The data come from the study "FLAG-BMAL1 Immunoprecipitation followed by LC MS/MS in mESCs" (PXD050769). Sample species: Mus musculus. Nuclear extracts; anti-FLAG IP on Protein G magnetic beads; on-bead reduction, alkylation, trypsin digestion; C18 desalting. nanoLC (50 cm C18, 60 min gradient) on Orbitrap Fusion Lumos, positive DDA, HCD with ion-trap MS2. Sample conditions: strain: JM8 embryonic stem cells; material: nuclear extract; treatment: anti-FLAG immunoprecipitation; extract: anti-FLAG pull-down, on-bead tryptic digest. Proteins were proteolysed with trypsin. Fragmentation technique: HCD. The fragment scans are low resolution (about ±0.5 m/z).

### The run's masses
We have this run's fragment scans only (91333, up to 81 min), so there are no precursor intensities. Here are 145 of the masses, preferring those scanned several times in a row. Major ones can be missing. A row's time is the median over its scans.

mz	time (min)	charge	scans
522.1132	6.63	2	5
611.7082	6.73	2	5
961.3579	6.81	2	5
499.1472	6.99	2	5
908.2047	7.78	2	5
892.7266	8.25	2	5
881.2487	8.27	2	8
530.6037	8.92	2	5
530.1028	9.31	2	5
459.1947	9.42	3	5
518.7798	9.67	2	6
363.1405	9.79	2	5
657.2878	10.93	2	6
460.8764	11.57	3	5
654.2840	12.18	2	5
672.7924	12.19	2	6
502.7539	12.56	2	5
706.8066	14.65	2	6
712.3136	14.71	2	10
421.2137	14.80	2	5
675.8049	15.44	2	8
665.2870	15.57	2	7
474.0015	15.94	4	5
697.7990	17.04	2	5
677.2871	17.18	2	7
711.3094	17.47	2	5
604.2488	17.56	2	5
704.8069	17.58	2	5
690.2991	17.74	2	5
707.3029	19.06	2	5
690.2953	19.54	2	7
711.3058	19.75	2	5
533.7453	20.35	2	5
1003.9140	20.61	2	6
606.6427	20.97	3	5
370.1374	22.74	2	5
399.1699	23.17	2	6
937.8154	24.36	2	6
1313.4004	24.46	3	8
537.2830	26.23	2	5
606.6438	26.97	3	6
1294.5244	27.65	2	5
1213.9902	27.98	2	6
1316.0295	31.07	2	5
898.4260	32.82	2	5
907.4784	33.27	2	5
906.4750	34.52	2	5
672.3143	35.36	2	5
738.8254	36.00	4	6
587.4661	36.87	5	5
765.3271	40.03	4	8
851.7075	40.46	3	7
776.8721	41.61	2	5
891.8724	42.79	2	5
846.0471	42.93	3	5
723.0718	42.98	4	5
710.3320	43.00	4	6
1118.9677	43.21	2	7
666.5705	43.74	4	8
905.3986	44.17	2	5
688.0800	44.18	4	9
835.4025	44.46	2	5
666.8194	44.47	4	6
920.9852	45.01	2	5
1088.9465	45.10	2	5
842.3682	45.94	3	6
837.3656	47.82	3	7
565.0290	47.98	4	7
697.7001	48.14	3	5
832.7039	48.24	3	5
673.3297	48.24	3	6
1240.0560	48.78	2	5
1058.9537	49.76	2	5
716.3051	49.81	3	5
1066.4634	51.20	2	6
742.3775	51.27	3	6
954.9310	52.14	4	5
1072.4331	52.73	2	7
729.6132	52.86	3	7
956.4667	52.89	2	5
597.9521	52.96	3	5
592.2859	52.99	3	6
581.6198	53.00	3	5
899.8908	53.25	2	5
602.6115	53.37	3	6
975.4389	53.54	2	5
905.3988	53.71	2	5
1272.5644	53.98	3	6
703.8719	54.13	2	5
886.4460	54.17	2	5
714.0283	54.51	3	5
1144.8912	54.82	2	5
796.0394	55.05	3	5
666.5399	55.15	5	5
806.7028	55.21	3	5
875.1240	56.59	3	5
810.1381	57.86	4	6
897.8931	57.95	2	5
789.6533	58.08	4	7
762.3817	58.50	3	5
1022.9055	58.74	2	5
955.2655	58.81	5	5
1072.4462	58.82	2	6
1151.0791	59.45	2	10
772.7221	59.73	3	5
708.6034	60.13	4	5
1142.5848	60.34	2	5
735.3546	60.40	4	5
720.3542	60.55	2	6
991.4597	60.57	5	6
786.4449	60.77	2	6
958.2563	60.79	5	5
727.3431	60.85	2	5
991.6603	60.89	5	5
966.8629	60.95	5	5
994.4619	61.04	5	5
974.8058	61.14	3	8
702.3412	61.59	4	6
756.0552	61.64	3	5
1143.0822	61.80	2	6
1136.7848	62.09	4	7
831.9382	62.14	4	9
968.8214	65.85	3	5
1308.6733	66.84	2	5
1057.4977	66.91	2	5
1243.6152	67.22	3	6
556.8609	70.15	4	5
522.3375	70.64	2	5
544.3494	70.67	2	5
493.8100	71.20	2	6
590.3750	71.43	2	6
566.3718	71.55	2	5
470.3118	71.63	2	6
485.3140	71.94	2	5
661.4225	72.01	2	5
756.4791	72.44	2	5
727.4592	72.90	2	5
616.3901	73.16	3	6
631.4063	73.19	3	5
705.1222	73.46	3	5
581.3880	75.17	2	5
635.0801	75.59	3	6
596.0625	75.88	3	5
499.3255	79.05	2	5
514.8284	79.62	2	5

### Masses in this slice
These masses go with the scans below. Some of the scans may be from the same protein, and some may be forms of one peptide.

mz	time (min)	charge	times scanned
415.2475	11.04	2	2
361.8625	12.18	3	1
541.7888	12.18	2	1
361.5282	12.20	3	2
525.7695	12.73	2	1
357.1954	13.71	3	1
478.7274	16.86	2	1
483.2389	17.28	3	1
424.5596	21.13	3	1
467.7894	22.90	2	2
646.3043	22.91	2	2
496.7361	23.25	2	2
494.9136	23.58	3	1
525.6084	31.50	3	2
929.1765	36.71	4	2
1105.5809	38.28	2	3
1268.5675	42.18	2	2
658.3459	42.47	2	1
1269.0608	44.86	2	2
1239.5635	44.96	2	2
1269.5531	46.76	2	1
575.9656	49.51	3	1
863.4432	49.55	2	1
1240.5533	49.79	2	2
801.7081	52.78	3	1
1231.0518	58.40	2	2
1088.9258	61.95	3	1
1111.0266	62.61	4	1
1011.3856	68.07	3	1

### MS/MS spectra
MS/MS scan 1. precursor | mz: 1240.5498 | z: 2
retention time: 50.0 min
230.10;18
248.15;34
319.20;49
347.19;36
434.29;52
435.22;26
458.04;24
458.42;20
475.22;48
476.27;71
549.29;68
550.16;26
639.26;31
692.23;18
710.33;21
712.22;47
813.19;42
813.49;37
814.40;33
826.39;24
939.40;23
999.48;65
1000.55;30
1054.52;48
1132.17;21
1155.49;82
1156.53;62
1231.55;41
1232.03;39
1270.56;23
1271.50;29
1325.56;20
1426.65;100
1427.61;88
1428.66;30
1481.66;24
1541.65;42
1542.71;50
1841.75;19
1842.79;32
ID: AFKQ(+0.98)YANDN(+0.98)GVDGVWTYDDATK
Estimated confidence: almost certain
Runners-up: none found
Source protein: Immunoglobulin G-binding protein G (spg, P06654, Streptococcus sp.), a common contaminant
Annotated peaks:
248.15  y2+
434.29  y4+
549.29  y5+
712.22  y6+
813.19  y7+
999.48  y8+
1155.49  y10+
1270.56  y11+
1426.65  y13+
1541.65  y14+
1841.75  y17+
347.19  b3+
476.27  b4+
639.26  b5+
710.33  b6+
939.40  b8+
1054.52  b9+
1325.56  b12+
1481.66  b14+
230.10  y2-H2O+
458.42  b4-H2O+
319.20  y3+ or a3+
692.23  b6-H2O+ or b13++
1231.55  p-H2O++
550.16  y5+ iso1
1000.55  y8+ iso1
1156.53  y10+ iso1
1427.61  y13+ iso1
1542.71  y14+ iso1

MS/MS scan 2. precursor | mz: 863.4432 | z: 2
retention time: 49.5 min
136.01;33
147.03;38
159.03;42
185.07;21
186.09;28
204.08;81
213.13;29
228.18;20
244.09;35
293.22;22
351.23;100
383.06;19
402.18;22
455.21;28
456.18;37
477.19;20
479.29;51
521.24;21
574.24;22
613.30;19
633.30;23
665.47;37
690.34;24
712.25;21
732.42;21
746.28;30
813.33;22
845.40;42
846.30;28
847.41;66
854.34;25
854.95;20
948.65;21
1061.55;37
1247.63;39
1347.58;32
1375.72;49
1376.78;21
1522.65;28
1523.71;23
ID: ARYEIVDTLGEGAFGK
Estimated confidence: almost certain
Runners-up: none found
Source protein: Dual specificity protein kinase CLK4 (Clk4, O35493) (or a close relative)
Annotated peaks:
147.03  y1+
204.08  y2+
351.23  y3+
479.29  y5+
665.47  y7+
228.18  b2+
633.30  b5+
732.42  b6+
847.41  b7+
948.65  b8+
1061.55  b9+
1247.63  b11+
1375.72  b13+
1522.65  b14+
186.09  y2-H2O+
854.34  p-H2O++
136.01  Imm-Y
1376.78  b13+ iso1
1523.71  b14+ iso1

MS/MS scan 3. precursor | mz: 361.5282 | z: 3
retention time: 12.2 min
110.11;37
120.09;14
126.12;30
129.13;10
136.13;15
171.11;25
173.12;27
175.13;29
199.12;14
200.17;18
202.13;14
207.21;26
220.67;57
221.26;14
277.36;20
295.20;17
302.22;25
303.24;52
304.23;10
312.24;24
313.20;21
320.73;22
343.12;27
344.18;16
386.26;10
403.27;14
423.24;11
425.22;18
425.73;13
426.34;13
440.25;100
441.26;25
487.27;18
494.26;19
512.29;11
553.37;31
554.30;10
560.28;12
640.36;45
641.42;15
ID: QSNLSIHQR
Estimated confidence: almost certain
Runners-up: none found
Source protein: Zinc finger protein 534 (Zfp534, A2A7A1)
Annotated peaks:
175.13  y1+
303.24  y2+
440.25  y3+
220.67  y3++
553.37  y4+
277.36  y4++
640.36  y5+
320.73  y5++
423.24  y3-NH3+
199.12  b2-NH3+
512.29  b5-H2O+
302.22  a3+
425.22  b4-H2O+ or y7-H2O++
110.11  Imm-H
441.26  y3+ iso1
554.30  y4+ iso1
641.42  y5+ iso1

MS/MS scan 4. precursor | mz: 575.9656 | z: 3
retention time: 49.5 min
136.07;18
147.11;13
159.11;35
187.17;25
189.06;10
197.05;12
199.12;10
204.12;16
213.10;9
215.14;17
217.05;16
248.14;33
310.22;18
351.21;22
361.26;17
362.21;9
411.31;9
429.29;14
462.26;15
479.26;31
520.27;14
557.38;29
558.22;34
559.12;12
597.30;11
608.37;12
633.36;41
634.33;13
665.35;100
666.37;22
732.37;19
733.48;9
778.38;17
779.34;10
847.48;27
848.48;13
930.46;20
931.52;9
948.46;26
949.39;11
Same neutral mass as scan 2, at another charge and at about the same time. The peaks in common include that scan's b6+, b7+, b8+, y1+, y2+, y3+, y5+ and y7+.
ID: ARYEIVDTLGEGAFGK
Estimated confidence: almost certain
Runners-up: none found
Source protein: Dual specificity protein kinase CLK4 (Clk4, O35493) (or a close relative)
Annotated peaks:
147.11  y1+
204.12  y2+
351.21  y3+
479.26  y5+
608.37  y6+
665.35  y7+
778.38  y8+
520.27  b4+
633.36  b5+
732.37  b6+
847.48  b7+
948.46  b8+
462.26  y5-NH3+
930.46  b8-H2O+
136.07  Imm-Y
634.33  b5+ iso1
666.37  y7+ iso1
733.48  b6+ iso1
779.34  y8+ iso1
848.48  b7+ iso1
931.52  b8-H2O+ iso1
949.39  b8+ iso1

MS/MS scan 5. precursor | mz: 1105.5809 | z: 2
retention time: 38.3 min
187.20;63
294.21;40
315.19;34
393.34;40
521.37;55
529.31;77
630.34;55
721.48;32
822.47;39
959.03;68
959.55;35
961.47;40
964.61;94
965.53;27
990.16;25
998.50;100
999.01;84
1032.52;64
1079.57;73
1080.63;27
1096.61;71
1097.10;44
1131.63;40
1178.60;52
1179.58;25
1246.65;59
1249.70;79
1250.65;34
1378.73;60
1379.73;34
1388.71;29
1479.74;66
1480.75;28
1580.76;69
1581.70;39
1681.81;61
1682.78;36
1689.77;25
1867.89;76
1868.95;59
ID: TLKGETTTEAVDAATAEKVFK
Estimated confidence: almost certain
Runners-up: none found
Source protein: Immunoglobulin G-binding protein G (spg, P06654, Streptococcus sp.), a common contaminant
Annotated peaks:
294.21  y2+
393.34  y3+
521.37  y4+
721.48  y6+
822.47  y7+
964.61  y9+
1079.57  y10+
1178.60  y11+
1249.70  y12+
1378.73  y13+
1479.74  y14+
1580.76  y15+
1681.81  y16+
1867.89  y18+
998.50  y19++
529.31  b5+
630.34  b6+
961.47  b9+
1032.52  b10+
1131.63  b11+
1246.65  b12+
1388.71  b14+
1689.77  b17+
959.03  b19++
187.20  a2+
315.19  a3+
1096.61  p-H2O++
965.53  y9+ iso1
1080.63  y10+ iso1
1179.58  y11+ iso1
1250.65  y12+ iso1
1379.73  y13+ iso1
1480.75  y14+ iso1
1581.70  y15+ iso1
1682.78  y16+ iso1
1868.95  y18+ iso1

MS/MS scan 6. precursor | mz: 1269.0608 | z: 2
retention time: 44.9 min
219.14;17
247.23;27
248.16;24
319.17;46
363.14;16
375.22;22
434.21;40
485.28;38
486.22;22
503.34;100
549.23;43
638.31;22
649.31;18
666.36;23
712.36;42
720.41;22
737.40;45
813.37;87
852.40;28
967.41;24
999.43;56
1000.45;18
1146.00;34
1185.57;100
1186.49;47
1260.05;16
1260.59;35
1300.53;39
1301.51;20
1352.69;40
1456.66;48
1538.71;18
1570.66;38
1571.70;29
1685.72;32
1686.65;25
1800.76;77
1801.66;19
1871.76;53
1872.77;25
ID: VFKQYAN(+0.98)DNGVDGEWTYDDATK
Estimated confidence: more likely than not
Runners-up: VFKQYANDN(+0.98)GVDGEWTYDDATK (less likely)
The site of the modification is ambiguous.
Source protein: Immunoglobulin G-binding protein G (spg, P06654, Streptococcus sp.), a common contaminant
Annotated peaks for the leading candidate:
248.16  y2+
319.17  y3+
434.21  y4+
549.23  y5+
712.36  y6+
813.37  y7+
999.43  y8+
1185.57  y10+
1300.53  y11+
1456.66  y13+
1570.66  y14+
1685.72  y15+
1800.76  y16+
1871.76  y17+
1146.00  y20++
247.23  b2+
375.22  b3+
503.34  b4+
666.36  b5+
737.40  b6+
852.40  b7+
967.41  b8+
1352.69  b12+
1538.71  b14+
485.28  b4-H2O+
649.31  b5-NH3+
720.41  b6-NH3+
219.14  a2+
638.31  a5+
1260.05  p-H2O++
1000.45  y8+ iso1
1186.49  y10+ iso1
1301.51  y11+ iso1
1571.70  y14+ iso1
1686.65  y15+ iso1
1801.66  y16+ iso1
1872.77  y17+ iso1

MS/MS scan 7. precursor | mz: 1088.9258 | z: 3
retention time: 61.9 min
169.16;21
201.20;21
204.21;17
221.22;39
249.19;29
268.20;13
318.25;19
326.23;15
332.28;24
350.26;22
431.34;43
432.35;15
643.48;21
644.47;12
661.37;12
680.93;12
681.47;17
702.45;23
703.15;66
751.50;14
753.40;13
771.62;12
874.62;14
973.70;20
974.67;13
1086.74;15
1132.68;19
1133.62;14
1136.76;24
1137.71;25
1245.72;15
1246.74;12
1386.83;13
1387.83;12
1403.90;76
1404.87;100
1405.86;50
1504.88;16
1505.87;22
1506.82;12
ID: TFTVTEKPEVIDASELTPAVTTYKLVINGK
Estimated confidence: highly likely
Runners-up: none found
Source protein: Immunoglobulin G-binding protein G (spg, P06654, Streptococcus sp.), a common contaminant
Annotated peaks:
204.21  y2+
318.25  y3+
431.34  y4+
643.48  y6+
771.62  y7+
1136.76  y10+
1403.90  y13+
702.45  y13++
1504.88  y14+
249.19  b2+
350.26  b3+
1132.68  b10+
1245.72  b11+
680.93  b12++
1386.83  y13-NH3+
332.28  b3-H2O+
661.37  b6-H2O+
221.22  a2+
432.35  y4+ iso1
1133.62  b10+ iso1
1246.74  b11+ iso1
1387.83  y13-NH3+ iso1

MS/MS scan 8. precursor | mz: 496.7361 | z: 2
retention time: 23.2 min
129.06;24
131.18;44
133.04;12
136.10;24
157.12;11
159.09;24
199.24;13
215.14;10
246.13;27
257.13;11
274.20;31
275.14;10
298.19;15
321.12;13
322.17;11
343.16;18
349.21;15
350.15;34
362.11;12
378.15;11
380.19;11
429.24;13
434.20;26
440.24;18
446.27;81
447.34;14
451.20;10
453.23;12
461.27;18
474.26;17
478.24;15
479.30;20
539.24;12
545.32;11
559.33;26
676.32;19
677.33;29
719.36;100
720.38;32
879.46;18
ID: LC(+57.02)C(+57.02)LPSSR
Estimated confidence: almost certain
Runners-up: none found
Source protein: Zinc finger CCCH domain-containing protein 3 (Zc3h3, Q8CHP0)
Annotated peaks:
349.21  y3+
446.27  y4+
559.33  y5+
719.36  y6+
879.46  y7+
440.24  y7++
274.20  b2+
434.20  b3+
157.12  y1-H2O+
429.24  y4-NH3+
246.13  a2+
447.34  y4+ iso1
720.38  y6+ iso1

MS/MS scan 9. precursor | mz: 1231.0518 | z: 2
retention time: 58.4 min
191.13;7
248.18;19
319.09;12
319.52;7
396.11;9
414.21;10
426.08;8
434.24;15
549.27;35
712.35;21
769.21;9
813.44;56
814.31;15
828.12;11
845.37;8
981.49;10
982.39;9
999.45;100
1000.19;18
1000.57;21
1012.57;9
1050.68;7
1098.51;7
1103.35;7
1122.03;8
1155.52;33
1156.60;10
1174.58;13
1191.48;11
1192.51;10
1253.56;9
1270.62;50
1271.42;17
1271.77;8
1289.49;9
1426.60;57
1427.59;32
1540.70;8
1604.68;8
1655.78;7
ID: AFKQYAN(-17.03)DNGVDGVWTYDDATK
Estimated confidence: less likely
Runners-up: AFKQ(-17.03)YANDNGVDGVWTYDDATK (less likely)
The site of the modification is ambiguous.
Source protein: Immunoglobulin G-binding protein G (spg, P06654, Streptococcus sp.), a common contaminant, if the peptide is right
Annotated peaks for the leading candidate:
248.18  y2+
434.24  y4+
549.27  y5+
712.35  y6+
813.44  y7+
999.45  y8+
1098.51  y9+
1155.52  y10+
1270.62  y11+
1426.60  y13+
1540.70  y14+
1655.78  y15+
1122.03  y20++
1191.48  b11+
981.49  y8-H2O+
1253.56  y11-NH3+
1174.58  b11-NH3+
1289.49  b12-NH3+
191.13  a2+
319.09  y3+ or a3+
814.31  y7+ iso1
1156.60  y10+ iso1
1192.51  b11+ iso1
1271.42  y11+ iso1
1427.59  y13+ iso1

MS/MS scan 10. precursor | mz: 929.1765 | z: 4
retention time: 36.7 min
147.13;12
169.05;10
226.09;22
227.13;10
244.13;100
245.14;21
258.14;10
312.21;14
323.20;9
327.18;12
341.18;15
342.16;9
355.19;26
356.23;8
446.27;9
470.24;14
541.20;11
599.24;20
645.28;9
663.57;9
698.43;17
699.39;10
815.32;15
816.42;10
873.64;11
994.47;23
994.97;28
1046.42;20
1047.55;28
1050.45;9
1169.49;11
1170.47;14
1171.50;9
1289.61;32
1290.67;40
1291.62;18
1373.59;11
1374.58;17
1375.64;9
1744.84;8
ID: LSEQTPEDKESEPAGEPGSVEEVPAEKDENFDPK
Estimated confidence: about even
Runners-up: none found
Source protein: Zinc finger and BTB domain-containing protein 24 (Zbtb24, Q80X44), if the peptide is right
Annotated peaks:
147.13  y1+
244.13  y2+
1289.61  y11+
645.28  y11++
873.64  y15++
1373.59  b12+
226.09  y2-H2O+
341.18  y3-H2O+
312.21  b3-H2O+
541.20  b5-H2O+

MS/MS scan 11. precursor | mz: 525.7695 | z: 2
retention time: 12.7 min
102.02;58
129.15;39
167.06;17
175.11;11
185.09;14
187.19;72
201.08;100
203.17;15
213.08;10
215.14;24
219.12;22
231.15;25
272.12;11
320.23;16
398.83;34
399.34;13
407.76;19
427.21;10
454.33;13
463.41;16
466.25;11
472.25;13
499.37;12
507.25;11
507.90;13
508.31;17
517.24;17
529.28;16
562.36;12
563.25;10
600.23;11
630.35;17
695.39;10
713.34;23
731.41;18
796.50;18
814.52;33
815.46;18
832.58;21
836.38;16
Compared with scan 5, this peptide measures about 1159.62 Da lighter. Recurring here: that scan's b5+ and b6+. Shifted by that mass: that scan's y13+ to 219.12 (y2+ here), y14+ to 320.23 (y3+ here).
ID: TLKGETTTEA
Estimated confidence: highly likely
Runners-up: none found
Source protein: Immunoglobulin G-binding protein G (spg, P06654, Streptococcus sp.), a common contaminant
Annotated peaks:
219.12  y2+
320.23  y3+
836.38  y8+
215.14  b2+
529.28  b5+
630.35  b6+
731.41  b7+
832.58  b8+
201.08  y2-H2O+
713.34  b7-H2O+
814.52  b8-H2O+
187.19  a2+

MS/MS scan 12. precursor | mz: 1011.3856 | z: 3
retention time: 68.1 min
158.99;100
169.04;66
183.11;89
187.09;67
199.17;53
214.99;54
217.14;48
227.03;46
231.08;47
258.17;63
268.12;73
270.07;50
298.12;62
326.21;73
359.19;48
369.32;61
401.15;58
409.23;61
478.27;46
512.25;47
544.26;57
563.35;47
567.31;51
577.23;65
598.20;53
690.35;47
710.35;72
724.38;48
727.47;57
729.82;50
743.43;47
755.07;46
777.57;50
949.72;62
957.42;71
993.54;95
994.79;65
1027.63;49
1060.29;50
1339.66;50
ID: unknown

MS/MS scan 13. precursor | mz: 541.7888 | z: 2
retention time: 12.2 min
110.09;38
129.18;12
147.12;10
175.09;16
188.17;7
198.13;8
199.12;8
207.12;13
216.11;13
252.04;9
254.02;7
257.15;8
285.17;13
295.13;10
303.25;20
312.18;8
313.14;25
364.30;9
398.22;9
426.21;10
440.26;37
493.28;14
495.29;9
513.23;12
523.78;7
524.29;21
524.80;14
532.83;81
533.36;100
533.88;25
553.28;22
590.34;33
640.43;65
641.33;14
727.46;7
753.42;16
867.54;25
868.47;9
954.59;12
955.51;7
Same neutral mass as scan 3, in a different charge state and at about the same time. Shared peaks include scan 3's y1+, y2+, y3+, y4+ and y5+.
ID: QSNLSIHQR
Estimated confidence: almost certain
Runners-up: none found
Source protein: Zinc finger protein 534 (Zfp534, A2A7A1)
Annotated peaks:
175.09  y1+
303.25  y2+
440.26  y3+
553.28  y4+
640.43  y5+
753.42  y6+
867.54  y7+
954.59  y8+
216.11  b2+
285.17  y2-H2O+
198.13  b2-H2O+
312.18  b3-H2O+
313.14  b3-NH3+
426.21  b4-NH3+
513.23  b5-NH3+
188.17  a2+
532.83  p-H2O++
110.09  Imm-H
641.33  y5+ iso1
868.47  y7+ iso1
955.51  y8+ iso1

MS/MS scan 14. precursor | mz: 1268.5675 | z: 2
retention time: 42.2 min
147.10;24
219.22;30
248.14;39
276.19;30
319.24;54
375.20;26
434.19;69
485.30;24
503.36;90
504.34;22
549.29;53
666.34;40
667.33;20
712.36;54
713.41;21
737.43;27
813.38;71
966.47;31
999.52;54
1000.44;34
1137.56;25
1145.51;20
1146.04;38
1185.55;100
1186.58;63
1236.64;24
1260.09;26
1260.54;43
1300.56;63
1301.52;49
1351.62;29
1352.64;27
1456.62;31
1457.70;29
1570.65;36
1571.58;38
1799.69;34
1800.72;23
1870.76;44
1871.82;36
ID: VFKQYANDNGVDGEWTYDDATK
Estimated confidence: almost certain
Runners-up: none found
Source protein: Immunoglobulin G-binding protein G (spg, P06654, Streptococcus sp.), a common contaminant
Annotated peaks:
147.10  y1+
248.14  y2+
319.24  y3+
434.19  y4+
549.29  y5+
712.36  y6+
813.38  y7+
999.52  y8+
1185.55  y10+
1300.56  y11+
1456.62  y13+
1570.65  y14+
1799.69  y16+
1870.76  y17+
1145.51  y20++
375.20  b3+
503.36  b4+
666.34  b5+
737.43  b6+
966.47  b8+
1137.56  b10+
1236.64  b11+
1351.62  b12+
485.30  b4-H2O+
219.22  a2+
1260.54  p-NH3++
504.34  b4+ iso1
667.33  b5+ iso1
713.41  y6+ iso1
1000.44  y8+ iso1
1186.58  y10+ iso1
1301.52  y11+ iso1
1352.64  b12+ iso1
1457.70  y13+ iso1
1571.58  y14+ iso1
1800.72  y16+ iso1
1871.82  y17+ iso1

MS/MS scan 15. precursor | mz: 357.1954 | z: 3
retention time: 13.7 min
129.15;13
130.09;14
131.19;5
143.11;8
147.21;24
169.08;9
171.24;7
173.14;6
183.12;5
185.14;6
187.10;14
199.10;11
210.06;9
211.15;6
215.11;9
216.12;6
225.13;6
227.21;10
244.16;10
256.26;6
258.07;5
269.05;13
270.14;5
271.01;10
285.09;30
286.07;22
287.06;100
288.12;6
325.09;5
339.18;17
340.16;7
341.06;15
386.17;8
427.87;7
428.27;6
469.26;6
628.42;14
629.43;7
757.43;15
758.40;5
ID: VDPEVRPEK isolated at M+1
Estimated confidence: almost certain
Runners-up: none found
Source protein: Zinc finger CCCH domain-containing protein 3 (Zc3h3, Q8CHP0)
Annotated peaks:
147.21  y1+
628.42  y5+
757.43  y6+
427.87  y7++
215.11  b2+
271.01  b5++
129.15  y1-H2O+
130.09  y1-NH3+
258.07  y2-H2O+
187.10  a2+ or y3++
629.43  y5+ iso1
758.40  y6+ iso1

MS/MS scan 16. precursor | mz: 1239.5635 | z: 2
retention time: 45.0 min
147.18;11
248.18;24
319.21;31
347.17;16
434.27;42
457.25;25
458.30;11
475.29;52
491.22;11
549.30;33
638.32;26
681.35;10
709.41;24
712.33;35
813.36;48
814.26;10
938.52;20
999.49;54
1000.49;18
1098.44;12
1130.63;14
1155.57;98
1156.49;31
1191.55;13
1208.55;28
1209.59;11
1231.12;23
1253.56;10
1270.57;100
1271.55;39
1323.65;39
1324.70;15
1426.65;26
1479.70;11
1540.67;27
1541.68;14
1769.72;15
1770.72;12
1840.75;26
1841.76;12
Relative to scan 1, the neutral mass is about 1.97 Da lighter. Shared peaks include that scan's y4+, y5+, y6+, y7+, y8+, y10+, y11+ and y13+.
ID: AFKQYANDNGVDGVWTYDDATK
Estimated confidence: almost certain
Runners-up: none found
Source protein: Immunoglobulin G-binding protein G (spg, P06654, Streptococcus sp.), a common contaminant
Annotated peaks:
147.18  y1+
248.18  y2+
434.27  y4+
549.30  y5+
712.33  y6+
813.36  y7+
999.49  y8+
1098.44  y9+
1155.57  y10+
1270.57  y11+
1426.65  y13+
1540.67  y14+
1769.72  y16+
1840.75  y17+
1130.63  y20++
347.17  b3+
475.29  b4+
638.32  b5+
709.41  b6+
938.52  b8+
1208.55  b11+
1323.65  b12+
1479.70  b14+
1253.56  y11-NH3+
457.25  b4-H2O+
1191.55  b11-NH3+
681.35  a6+
319.21  y3+ or a3+
814.26  y7+ iso1
1000.49  y8+ iso1
1156.49  y10+ iso1
1209.59  b11+ iso1
1271.55  y11+ iso1
1324.70  b12+ iso1
1541.68  y14+ iso1
1770.72  y16+ iso1
1841.76  y17+ iso1

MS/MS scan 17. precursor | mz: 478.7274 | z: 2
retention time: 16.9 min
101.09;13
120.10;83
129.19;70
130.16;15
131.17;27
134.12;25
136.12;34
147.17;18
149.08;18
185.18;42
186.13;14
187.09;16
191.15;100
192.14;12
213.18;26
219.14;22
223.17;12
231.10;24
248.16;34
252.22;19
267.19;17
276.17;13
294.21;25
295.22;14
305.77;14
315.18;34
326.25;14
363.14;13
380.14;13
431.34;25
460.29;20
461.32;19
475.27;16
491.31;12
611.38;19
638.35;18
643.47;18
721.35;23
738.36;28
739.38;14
Relative to scan 16, the neutral mass is about 1521.67 Da lighter. The peaks in common include that scan's b4+ and b5+. Moved by the same mass: that scan's y16+ to 248.16 (y2+ here).
ID: AFKQYAND
Estimated confidence: almost certain
Runners-up: none found
Source protein: Immunoglobulin G-binding protein G (spg, P06654, Streptococcus sp.), a common contaminant
Annotated peaks:
134.12  y1+
248.16  y2+
738.36  y6+
219.14  b2+
475.27  b4+
638.35  b5+
231.10  y2-NH3+
721.35  y6-NH3+
191.15  a2+
120.10  Imm-F
136.12  Imm-Y
739.38  y6+ iso1

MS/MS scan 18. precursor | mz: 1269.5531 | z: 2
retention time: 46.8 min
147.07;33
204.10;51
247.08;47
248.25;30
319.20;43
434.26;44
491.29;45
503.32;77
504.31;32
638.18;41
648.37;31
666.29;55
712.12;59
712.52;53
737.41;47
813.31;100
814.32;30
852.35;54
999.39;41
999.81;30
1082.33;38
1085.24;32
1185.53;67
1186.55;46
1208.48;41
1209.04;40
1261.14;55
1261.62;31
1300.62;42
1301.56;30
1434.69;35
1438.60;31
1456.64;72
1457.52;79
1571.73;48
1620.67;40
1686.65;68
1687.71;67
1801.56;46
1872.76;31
Compared with scan 14, the neutral mass is about 1.97 Da heavier. Recurring here: that scan's y3+, y4+, y6+, y7+, y8+, y10+, y11+ and y13+.
ID: VFKQYAN(+0.98)DN(+0.98)GVDGEWTYDDATK
Estimated confidence: almost certain
Runners-up: none found
Source protein: Immunoglobulin G-binding protein G (spg, P06654, Streptococcus sp.), a common contaminant
Annotated peaks:
147.07  y1+
319.20  y3+
434.26  y4+
712.12  y6+
813.31  y7+
999.39  y8+
1185.53  y10+
1300.62  y11+
1456.64  y13+
1571.73  y14+
1686.65  y15+
1801.56  y16+
1872.76  y17+
247.08  b2+
503.32  b4+
666.29  b5+
737.41  b6+
852.35  b7+
1082.33  b9+
648.37  b5-H2O+
504.31  b4+ iso1
814.32  y7+ iso1
1186.55  y10+ iso1
1301.56  y11+ iso1
1457.52  y13+ iso1
1687.71  y15+ iso1

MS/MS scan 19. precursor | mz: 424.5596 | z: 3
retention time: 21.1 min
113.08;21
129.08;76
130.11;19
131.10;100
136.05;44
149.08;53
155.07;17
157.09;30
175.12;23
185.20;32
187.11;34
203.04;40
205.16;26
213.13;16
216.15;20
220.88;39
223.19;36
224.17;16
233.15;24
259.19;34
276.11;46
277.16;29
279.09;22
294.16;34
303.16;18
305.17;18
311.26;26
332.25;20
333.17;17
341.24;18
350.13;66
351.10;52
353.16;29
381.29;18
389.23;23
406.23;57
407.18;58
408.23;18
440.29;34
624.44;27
ID: YSHFLAIHQR
Estimated confidence: highly likely
Runners-up: none found
Source protein: Zinc finger and BTB domain-containing protein 24 (Zbtb24, Q80X44)
Annotated peaks:
175.12  y1+
303.16  y2+
440.29  y3+
624.44  y5+
157.09  y1-H2O+
233.15  b2-H2O+
223.19  a2+
136.05  Imm-Y

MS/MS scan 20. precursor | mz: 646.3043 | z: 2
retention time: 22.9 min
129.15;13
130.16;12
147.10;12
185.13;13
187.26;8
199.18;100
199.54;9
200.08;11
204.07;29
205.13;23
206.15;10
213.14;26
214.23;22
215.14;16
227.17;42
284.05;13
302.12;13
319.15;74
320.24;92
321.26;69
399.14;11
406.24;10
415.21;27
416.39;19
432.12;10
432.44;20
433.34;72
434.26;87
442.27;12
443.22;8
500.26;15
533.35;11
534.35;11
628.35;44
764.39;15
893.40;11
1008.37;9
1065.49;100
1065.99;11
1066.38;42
ID: LLGDEDDQSTAK
Estimated confidence: almost certain
Runners-up: none found
Source protein: Zinc finger and BTB domain-containing protein 24 (Zbtb24, Q80X44)
Annotated peaks:
147.10  y1+
319.15  y3+
406.24  y4+
764.39  y7+
893.40  y8+
1008.37  y9+
1065.49  y10+
533.35  y10++
227.17  b2+
284.05  b3+
399.14  b4+
129.15  y1-H2O+
302.12  y3-NH3+
199.18  a2+
500.26  a5+

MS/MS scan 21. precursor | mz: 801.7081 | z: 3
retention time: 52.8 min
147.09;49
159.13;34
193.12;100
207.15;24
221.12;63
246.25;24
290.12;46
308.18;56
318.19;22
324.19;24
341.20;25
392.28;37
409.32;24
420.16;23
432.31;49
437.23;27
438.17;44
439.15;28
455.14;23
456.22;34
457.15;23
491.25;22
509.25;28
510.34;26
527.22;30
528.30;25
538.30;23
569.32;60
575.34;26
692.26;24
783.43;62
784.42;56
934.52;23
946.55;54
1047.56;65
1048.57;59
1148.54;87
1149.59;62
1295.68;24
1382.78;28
ID: YGSSYGYFDVWGAGTTVTVSSAK
Estimated confidence: more likely than not
Runners-up: none found
Source protein: Anti-H5N1 hemagglutinin monoclonal anitbody H5M9 heavy chain (U5LP42), if the peptide is right
Annotated peaks:
147.09  y1+
392.28  y4+
491.25  y5+
246.25  y5++
221.12  b2+
308.18  b3+
692.26  b12++
575.34  y6-NH3+
290.12  b3-H2O+
193.12  a2+
159.13  Imm-W

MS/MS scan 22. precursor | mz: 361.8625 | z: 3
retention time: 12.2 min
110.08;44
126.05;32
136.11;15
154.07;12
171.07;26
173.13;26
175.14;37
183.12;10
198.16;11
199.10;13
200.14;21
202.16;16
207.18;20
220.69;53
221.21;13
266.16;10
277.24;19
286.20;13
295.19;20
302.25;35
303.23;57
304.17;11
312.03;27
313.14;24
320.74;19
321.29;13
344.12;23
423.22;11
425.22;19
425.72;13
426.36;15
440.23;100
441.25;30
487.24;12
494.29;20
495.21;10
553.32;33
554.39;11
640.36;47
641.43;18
ID: QSNLSIHQR isolated at M+1
Estimated confidence: almost certain
Runners-up: none found
Source protein: Zinc finger protein 534 (Zfp534, A2A7A1)
Annotated peaks:
175.14  y1+
303.23  y2+
440.23  y3+
220.69  y3++
553.32  y4+
277.24  y4++
640.36  y5+
320.74  y5++
286.20  y2-NH3+
423.22  y3-NH3+
199.10  b2-NH3+
302.25  a3+
425.22  b4-H2O+ or y7-H2O++
110.08  Imm-H
441.25  y3+ iso1
554.39  y4+ iso1
641.43  y5+ iso1

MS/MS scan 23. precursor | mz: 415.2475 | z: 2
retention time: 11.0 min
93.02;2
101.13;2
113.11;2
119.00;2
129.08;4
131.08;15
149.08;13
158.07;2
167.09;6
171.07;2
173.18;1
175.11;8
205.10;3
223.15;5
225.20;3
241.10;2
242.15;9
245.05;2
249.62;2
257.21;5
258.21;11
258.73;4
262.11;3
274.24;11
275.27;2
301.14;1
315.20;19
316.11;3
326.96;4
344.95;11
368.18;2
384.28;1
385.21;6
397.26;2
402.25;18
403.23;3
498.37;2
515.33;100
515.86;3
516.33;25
ID: KEGLSPAK
Estimated confidence: less likely
Runners-up: EKINAVR (less likely)
The evidence is split between these peptides.
Source protein: Serine/threonine-protein kinase PRP4 homolog (Prp4k, Q61136), if the peptide is right
Annotated peaks for the leading candidate:
402.25  y4+
515.33  y5+
258.21  b2+
129.08  y1-H2O+
385.21  y4-NH3+
241.10  b2-NH3+
315.20  b3+ or y3+
403.23  y4+ iso1

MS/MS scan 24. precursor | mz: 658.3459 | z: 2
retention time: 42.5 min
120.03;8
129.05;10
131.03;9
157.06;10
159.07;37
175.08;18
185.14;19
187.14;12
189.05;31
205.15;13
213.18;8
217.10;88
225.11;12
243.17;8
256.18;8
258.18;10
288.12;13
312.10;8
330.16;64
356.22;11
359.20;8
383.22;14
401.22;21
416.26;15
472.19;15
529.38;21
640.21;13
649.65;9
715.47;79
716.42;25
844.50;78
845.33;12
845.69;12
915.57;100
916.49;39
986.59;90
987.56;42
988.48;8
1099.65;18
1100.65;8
ID: SELAAEGELQLR
Estimated confidence: almost certain
Runners-up: none found
Source protein: Zinc finger and BTB domain-containing protein 24 (Zbtb24, Q80X44)
Annotated peaks:
175.08  y1+
288.12  y2+
416.26  y3+
529.38  y4+
715.47  y6+
844.50  y7+
915.57  y8+
986.59  y9+
1099.65  y10+
217.10  b2+
330.16  b3+
401.22  b4+
472.19  b5+
157.06  y1-H2O+
256.18  y4-H2O++
312.10  b3-H2O+
383.22  b4-H2O+
189.05  a2+
649.65  p-H2O++
716.42  y6+ iso1
845.33  y7+ iso1
916.49  y8+ iso1
987.56  y9+ iso1
1100.65  y10+ iso1

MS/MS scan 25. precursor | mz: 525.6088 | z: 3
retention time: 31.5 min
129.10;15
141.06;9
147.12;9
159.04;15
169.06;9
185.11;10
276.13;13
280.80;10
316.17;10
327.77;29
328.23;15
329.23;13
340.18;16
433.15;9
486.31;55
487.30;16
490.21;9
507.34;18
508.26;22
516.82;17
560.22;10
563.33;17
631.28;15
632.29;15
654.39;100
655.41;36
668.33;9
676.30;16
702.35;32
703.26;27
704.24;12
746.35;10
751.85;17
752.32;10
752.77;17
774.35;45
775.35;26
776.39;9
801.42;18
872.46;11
ID: YPWIQLAGHAGSFK
Estimated confidence: highly likely
Runners-up: none found
Source protein: Kinase (Itpkb, B2RXC2)
Annotated peaks:
147.12  y1+
774.35  y8+
508.26  y10++
560.22  b4+
801.42  b6+
872.46  b7+
129.10  y1-H2O+
276.13  y2-H2O+
159.04  Imm-W
775.35  y8+ iso1

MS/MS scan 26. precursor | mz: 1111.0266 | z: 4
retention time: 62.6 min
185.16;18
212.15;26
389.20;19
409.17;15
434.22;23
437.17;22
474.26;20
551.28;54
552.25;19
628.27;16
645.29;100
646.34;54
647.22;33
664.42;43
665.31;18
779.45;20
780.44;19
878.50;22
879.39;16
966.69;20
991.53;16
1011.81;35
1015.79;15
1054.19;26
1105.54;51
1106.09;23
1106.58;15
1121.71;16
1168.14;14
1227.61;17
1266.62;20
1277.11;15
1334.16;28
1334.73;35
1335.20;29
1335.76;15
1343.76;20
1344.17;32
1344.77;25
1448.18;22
ID: no confident match

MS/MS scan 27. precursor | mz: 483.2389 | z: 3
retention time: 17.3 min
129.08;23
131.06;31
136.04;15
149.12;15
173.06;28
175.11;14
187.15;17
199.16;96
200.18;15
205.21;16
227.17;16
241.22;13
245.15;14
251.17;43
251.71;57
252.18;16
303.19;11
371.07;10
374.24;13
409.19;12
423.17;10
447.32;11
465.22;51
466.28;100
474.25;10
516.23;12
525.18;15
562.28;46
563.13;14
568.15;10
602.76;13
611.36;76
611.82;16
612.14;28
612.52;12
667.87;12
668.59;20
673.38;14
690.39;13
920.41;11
Relative to scan 20, this peptide measures about 156.10 Da heavier. The peaks in common include scan 20's b2+. Moved by the same mass, divided by the ion's charge: scan 20's y1+ to 303.19 (y2+ here), y4+ to 562.28 (y5+ here), y7+ to 920.41 (y8+ here), y10++ to 611.36 (y11++ here).
ID: LLGDEDDQSTAKR
Estimated confidence: almost certain
Runners-up: none found
Source protein: Zinc finger and BTB domain-containing protein 24 (Zbtb24, Q80X44)
Annotated peaks:
175.11  y1+
303.19  y2+
374.24  y3+
562.28  y5+
690.39  y6+
920.41  y8+
525.18  y9++
611.36  y11++
667.87  y12++
227.17  b2+
673.38  y6-NH3+
199.16  a2+
563.13  y5+ iso1

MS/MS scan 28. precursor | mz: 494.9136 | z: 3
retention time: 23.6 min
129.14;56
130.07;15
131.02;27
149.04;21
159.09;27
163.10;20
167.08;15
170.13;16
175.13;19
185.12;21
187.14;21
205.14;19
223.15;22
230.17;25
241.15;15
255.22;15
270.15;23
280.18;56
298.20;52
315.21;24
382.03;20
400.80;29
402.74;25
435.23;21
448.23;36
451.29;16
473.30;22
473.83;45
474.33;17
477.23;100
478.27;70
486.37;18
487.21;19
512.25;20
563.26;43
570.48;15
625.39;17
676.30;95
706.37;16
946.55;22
ID: C(+57.02)FTQPSHLSIHR
Estimated confidence: highly likely
Runners-up: none found
Source protein: Zinc finger protein 600 (Zfp600, A2A7V0)
Annotated peaks:
175.13  y1+
512.25  y4+
625.39  y5+
382.03  y6++
255.22  y6+++
946.55  y8+
473.83  y8++
486.37  b8++
477.23  b8-H2O++
280.18  a2+

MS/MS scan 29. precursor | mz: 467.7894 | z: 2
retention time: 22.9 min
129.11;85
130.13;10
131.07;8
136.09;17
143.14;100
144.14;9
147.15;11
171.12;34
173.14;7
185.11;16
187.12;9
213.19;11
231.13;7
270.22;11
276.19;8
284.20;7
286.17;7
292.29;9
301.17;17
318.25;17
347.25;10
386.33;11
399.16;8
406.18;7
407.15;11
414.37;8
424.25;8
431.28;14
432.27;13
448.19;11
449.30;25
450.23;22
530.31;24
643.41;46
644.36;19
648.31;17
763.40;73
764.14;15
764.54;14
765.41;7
Relative to scan 7, this peptide measures about 2330.19 Da lighter. Shared peaks include scan 7's y3+, y4+ and y6+.
ID: YKLVINGK
Estimated confidence: almost certain
Runners-up: none found
Source protein: Immunoglobulin G-binding protein G (spg, P06654, Streptococcus sp.), a common contaminant
Annotated peaks:
147.15  y1+
318.25  y3+
431.28  y4+
530.31  y5+
643.41  y6+
292.29  b2+
129.11  y1-H2O+
187.12  y2-NH3+
301.17  y3-NH3+
414.37  y4-NH3+
644.36  y6+ iso1

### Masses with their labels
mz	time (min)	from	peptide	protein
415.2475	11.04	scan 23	KEGLSPAK (only a guess)	Prp4k, if the peptide is right
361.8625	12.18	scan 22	QSNLSIHQR isolated at M+1	Zfp534
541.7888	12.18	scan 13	QSNLSIHQR	Zfp534
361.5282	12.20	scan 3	QSNLSIHQR	Zfp534
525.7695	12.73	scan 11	TLKGETTTEA	spg of Streptococcus sp., a contaminant
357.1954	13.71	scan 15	VDPEVRPEK isolated at M+1	Zc3h3
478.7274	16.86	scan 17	AFKQYAND	spg of Streptococcus sp., a contaminant
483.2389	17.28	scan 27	LLGDEDDQSTAKR	Zbtb24
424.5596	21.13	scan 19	YSHFLAIHQR	Zbtb24
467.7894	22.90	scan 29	YKLVINGK	spg of Streptococcus sp., a contaminant
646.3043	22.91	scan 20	LLGDEDDQSTAK	Zbtb24
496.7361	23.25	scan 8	LC(+57.02)C(+57.02)LPSSR	Zc3h3
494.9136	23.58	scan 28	C(+57.02)FTQPSHLSIHR	Zfp600
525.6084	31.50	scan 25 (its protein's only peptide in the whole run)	YPWIQLAGHAGSFK	Itpkb (rests on one peptide)
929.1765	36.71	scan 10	LSEQTPEDKESEPAGEPGSVEEVPAEKDENFDPK (uncertain)	Zbtb24, if the peptide is right
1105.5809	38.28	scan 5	TLKGETTTEAVDAATAEKVFK	spg of Streptococcus sp., a contaminant
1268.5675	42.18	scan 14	VFKQYANDNGVDGEWTYDDATK	spg of Streptococcus sp., a contaminant
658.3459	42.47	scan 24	SELAAEGELQLR	Zbtb24
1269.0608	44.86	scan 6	VFKQYAN(+0.98)DNGVDGEWTYDDATK (site uncertain)	spg of Streptococcus sp., a contaminant
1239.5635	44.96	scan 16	AFKQYANDNGVDGVWTYDDATK	spg of Streptococcus sp., a contaminant
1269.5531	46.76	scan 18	VFKQYAN(+0.98)DN(+0.98)GVDGEWTYDDATK	spg of Streptococcus sp., a contaminant
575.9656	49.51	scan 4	ARYEIVDTLGEGAFGK	Clk4 (or a close relative)
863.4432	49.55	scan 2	ARYEIVDTLGEGAFGK	Clk4 (or a close relative)
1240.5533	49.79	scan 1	AFKQ(+0.98)YANDN(+0.98)GVDGVWTYDDATK	spg of Streptococcus sp., a contaminant
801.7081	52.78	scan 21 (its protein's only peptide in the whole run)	YGSSYGYFDVWGAGTTVTVSSAK (uncertain)	Anti-H5N1 hemagglutinin monoclonal anitbody H5M9 heavy chain (U5LP42), if the peptide is right (rests on one peptide)
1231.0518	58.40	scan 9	AFKQYAN(-17.03)DNGVDGVWTYDDATK (only a guess)	spg of Streptococcus sp., a contaminant, if the peptide is right
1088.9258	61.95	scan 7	TFTVTEKPEVIDASELTPAVTTYKLVINGK	spg of Streptococcus sp., a contaminant
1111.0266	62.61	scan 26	not assigned	-
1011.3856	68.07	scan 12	not assigned	-

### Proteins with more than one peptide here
- Scans 1, 5, 6, 7, 11, 14, 16, 17, 18 and 29: 7 peptides of Immunoglobulin G-binding protein G (spg, P06654, Streptococcus sp.), a common contaminant. These scans cover residues 237-306 and 325-346 of its 448 residues. Scan 9 may belong here too.
- Scans 8 and 15: 2 peptides of Zinc finger CCCH domain-containing protein 3 (Zc3h3, Q8CHP0). These scans cover residues 352-360 and 503-510 of its 950 residues.
- Scans 19, 20, 24 and 27: 4 peptides of Zinc finger and BTB domain-containing protein 24 (Zbtb24, Q80X44). These scans cover residues 176-187, 268-280 and 304-313 of its 710 residues. Scan 10 may belong here too.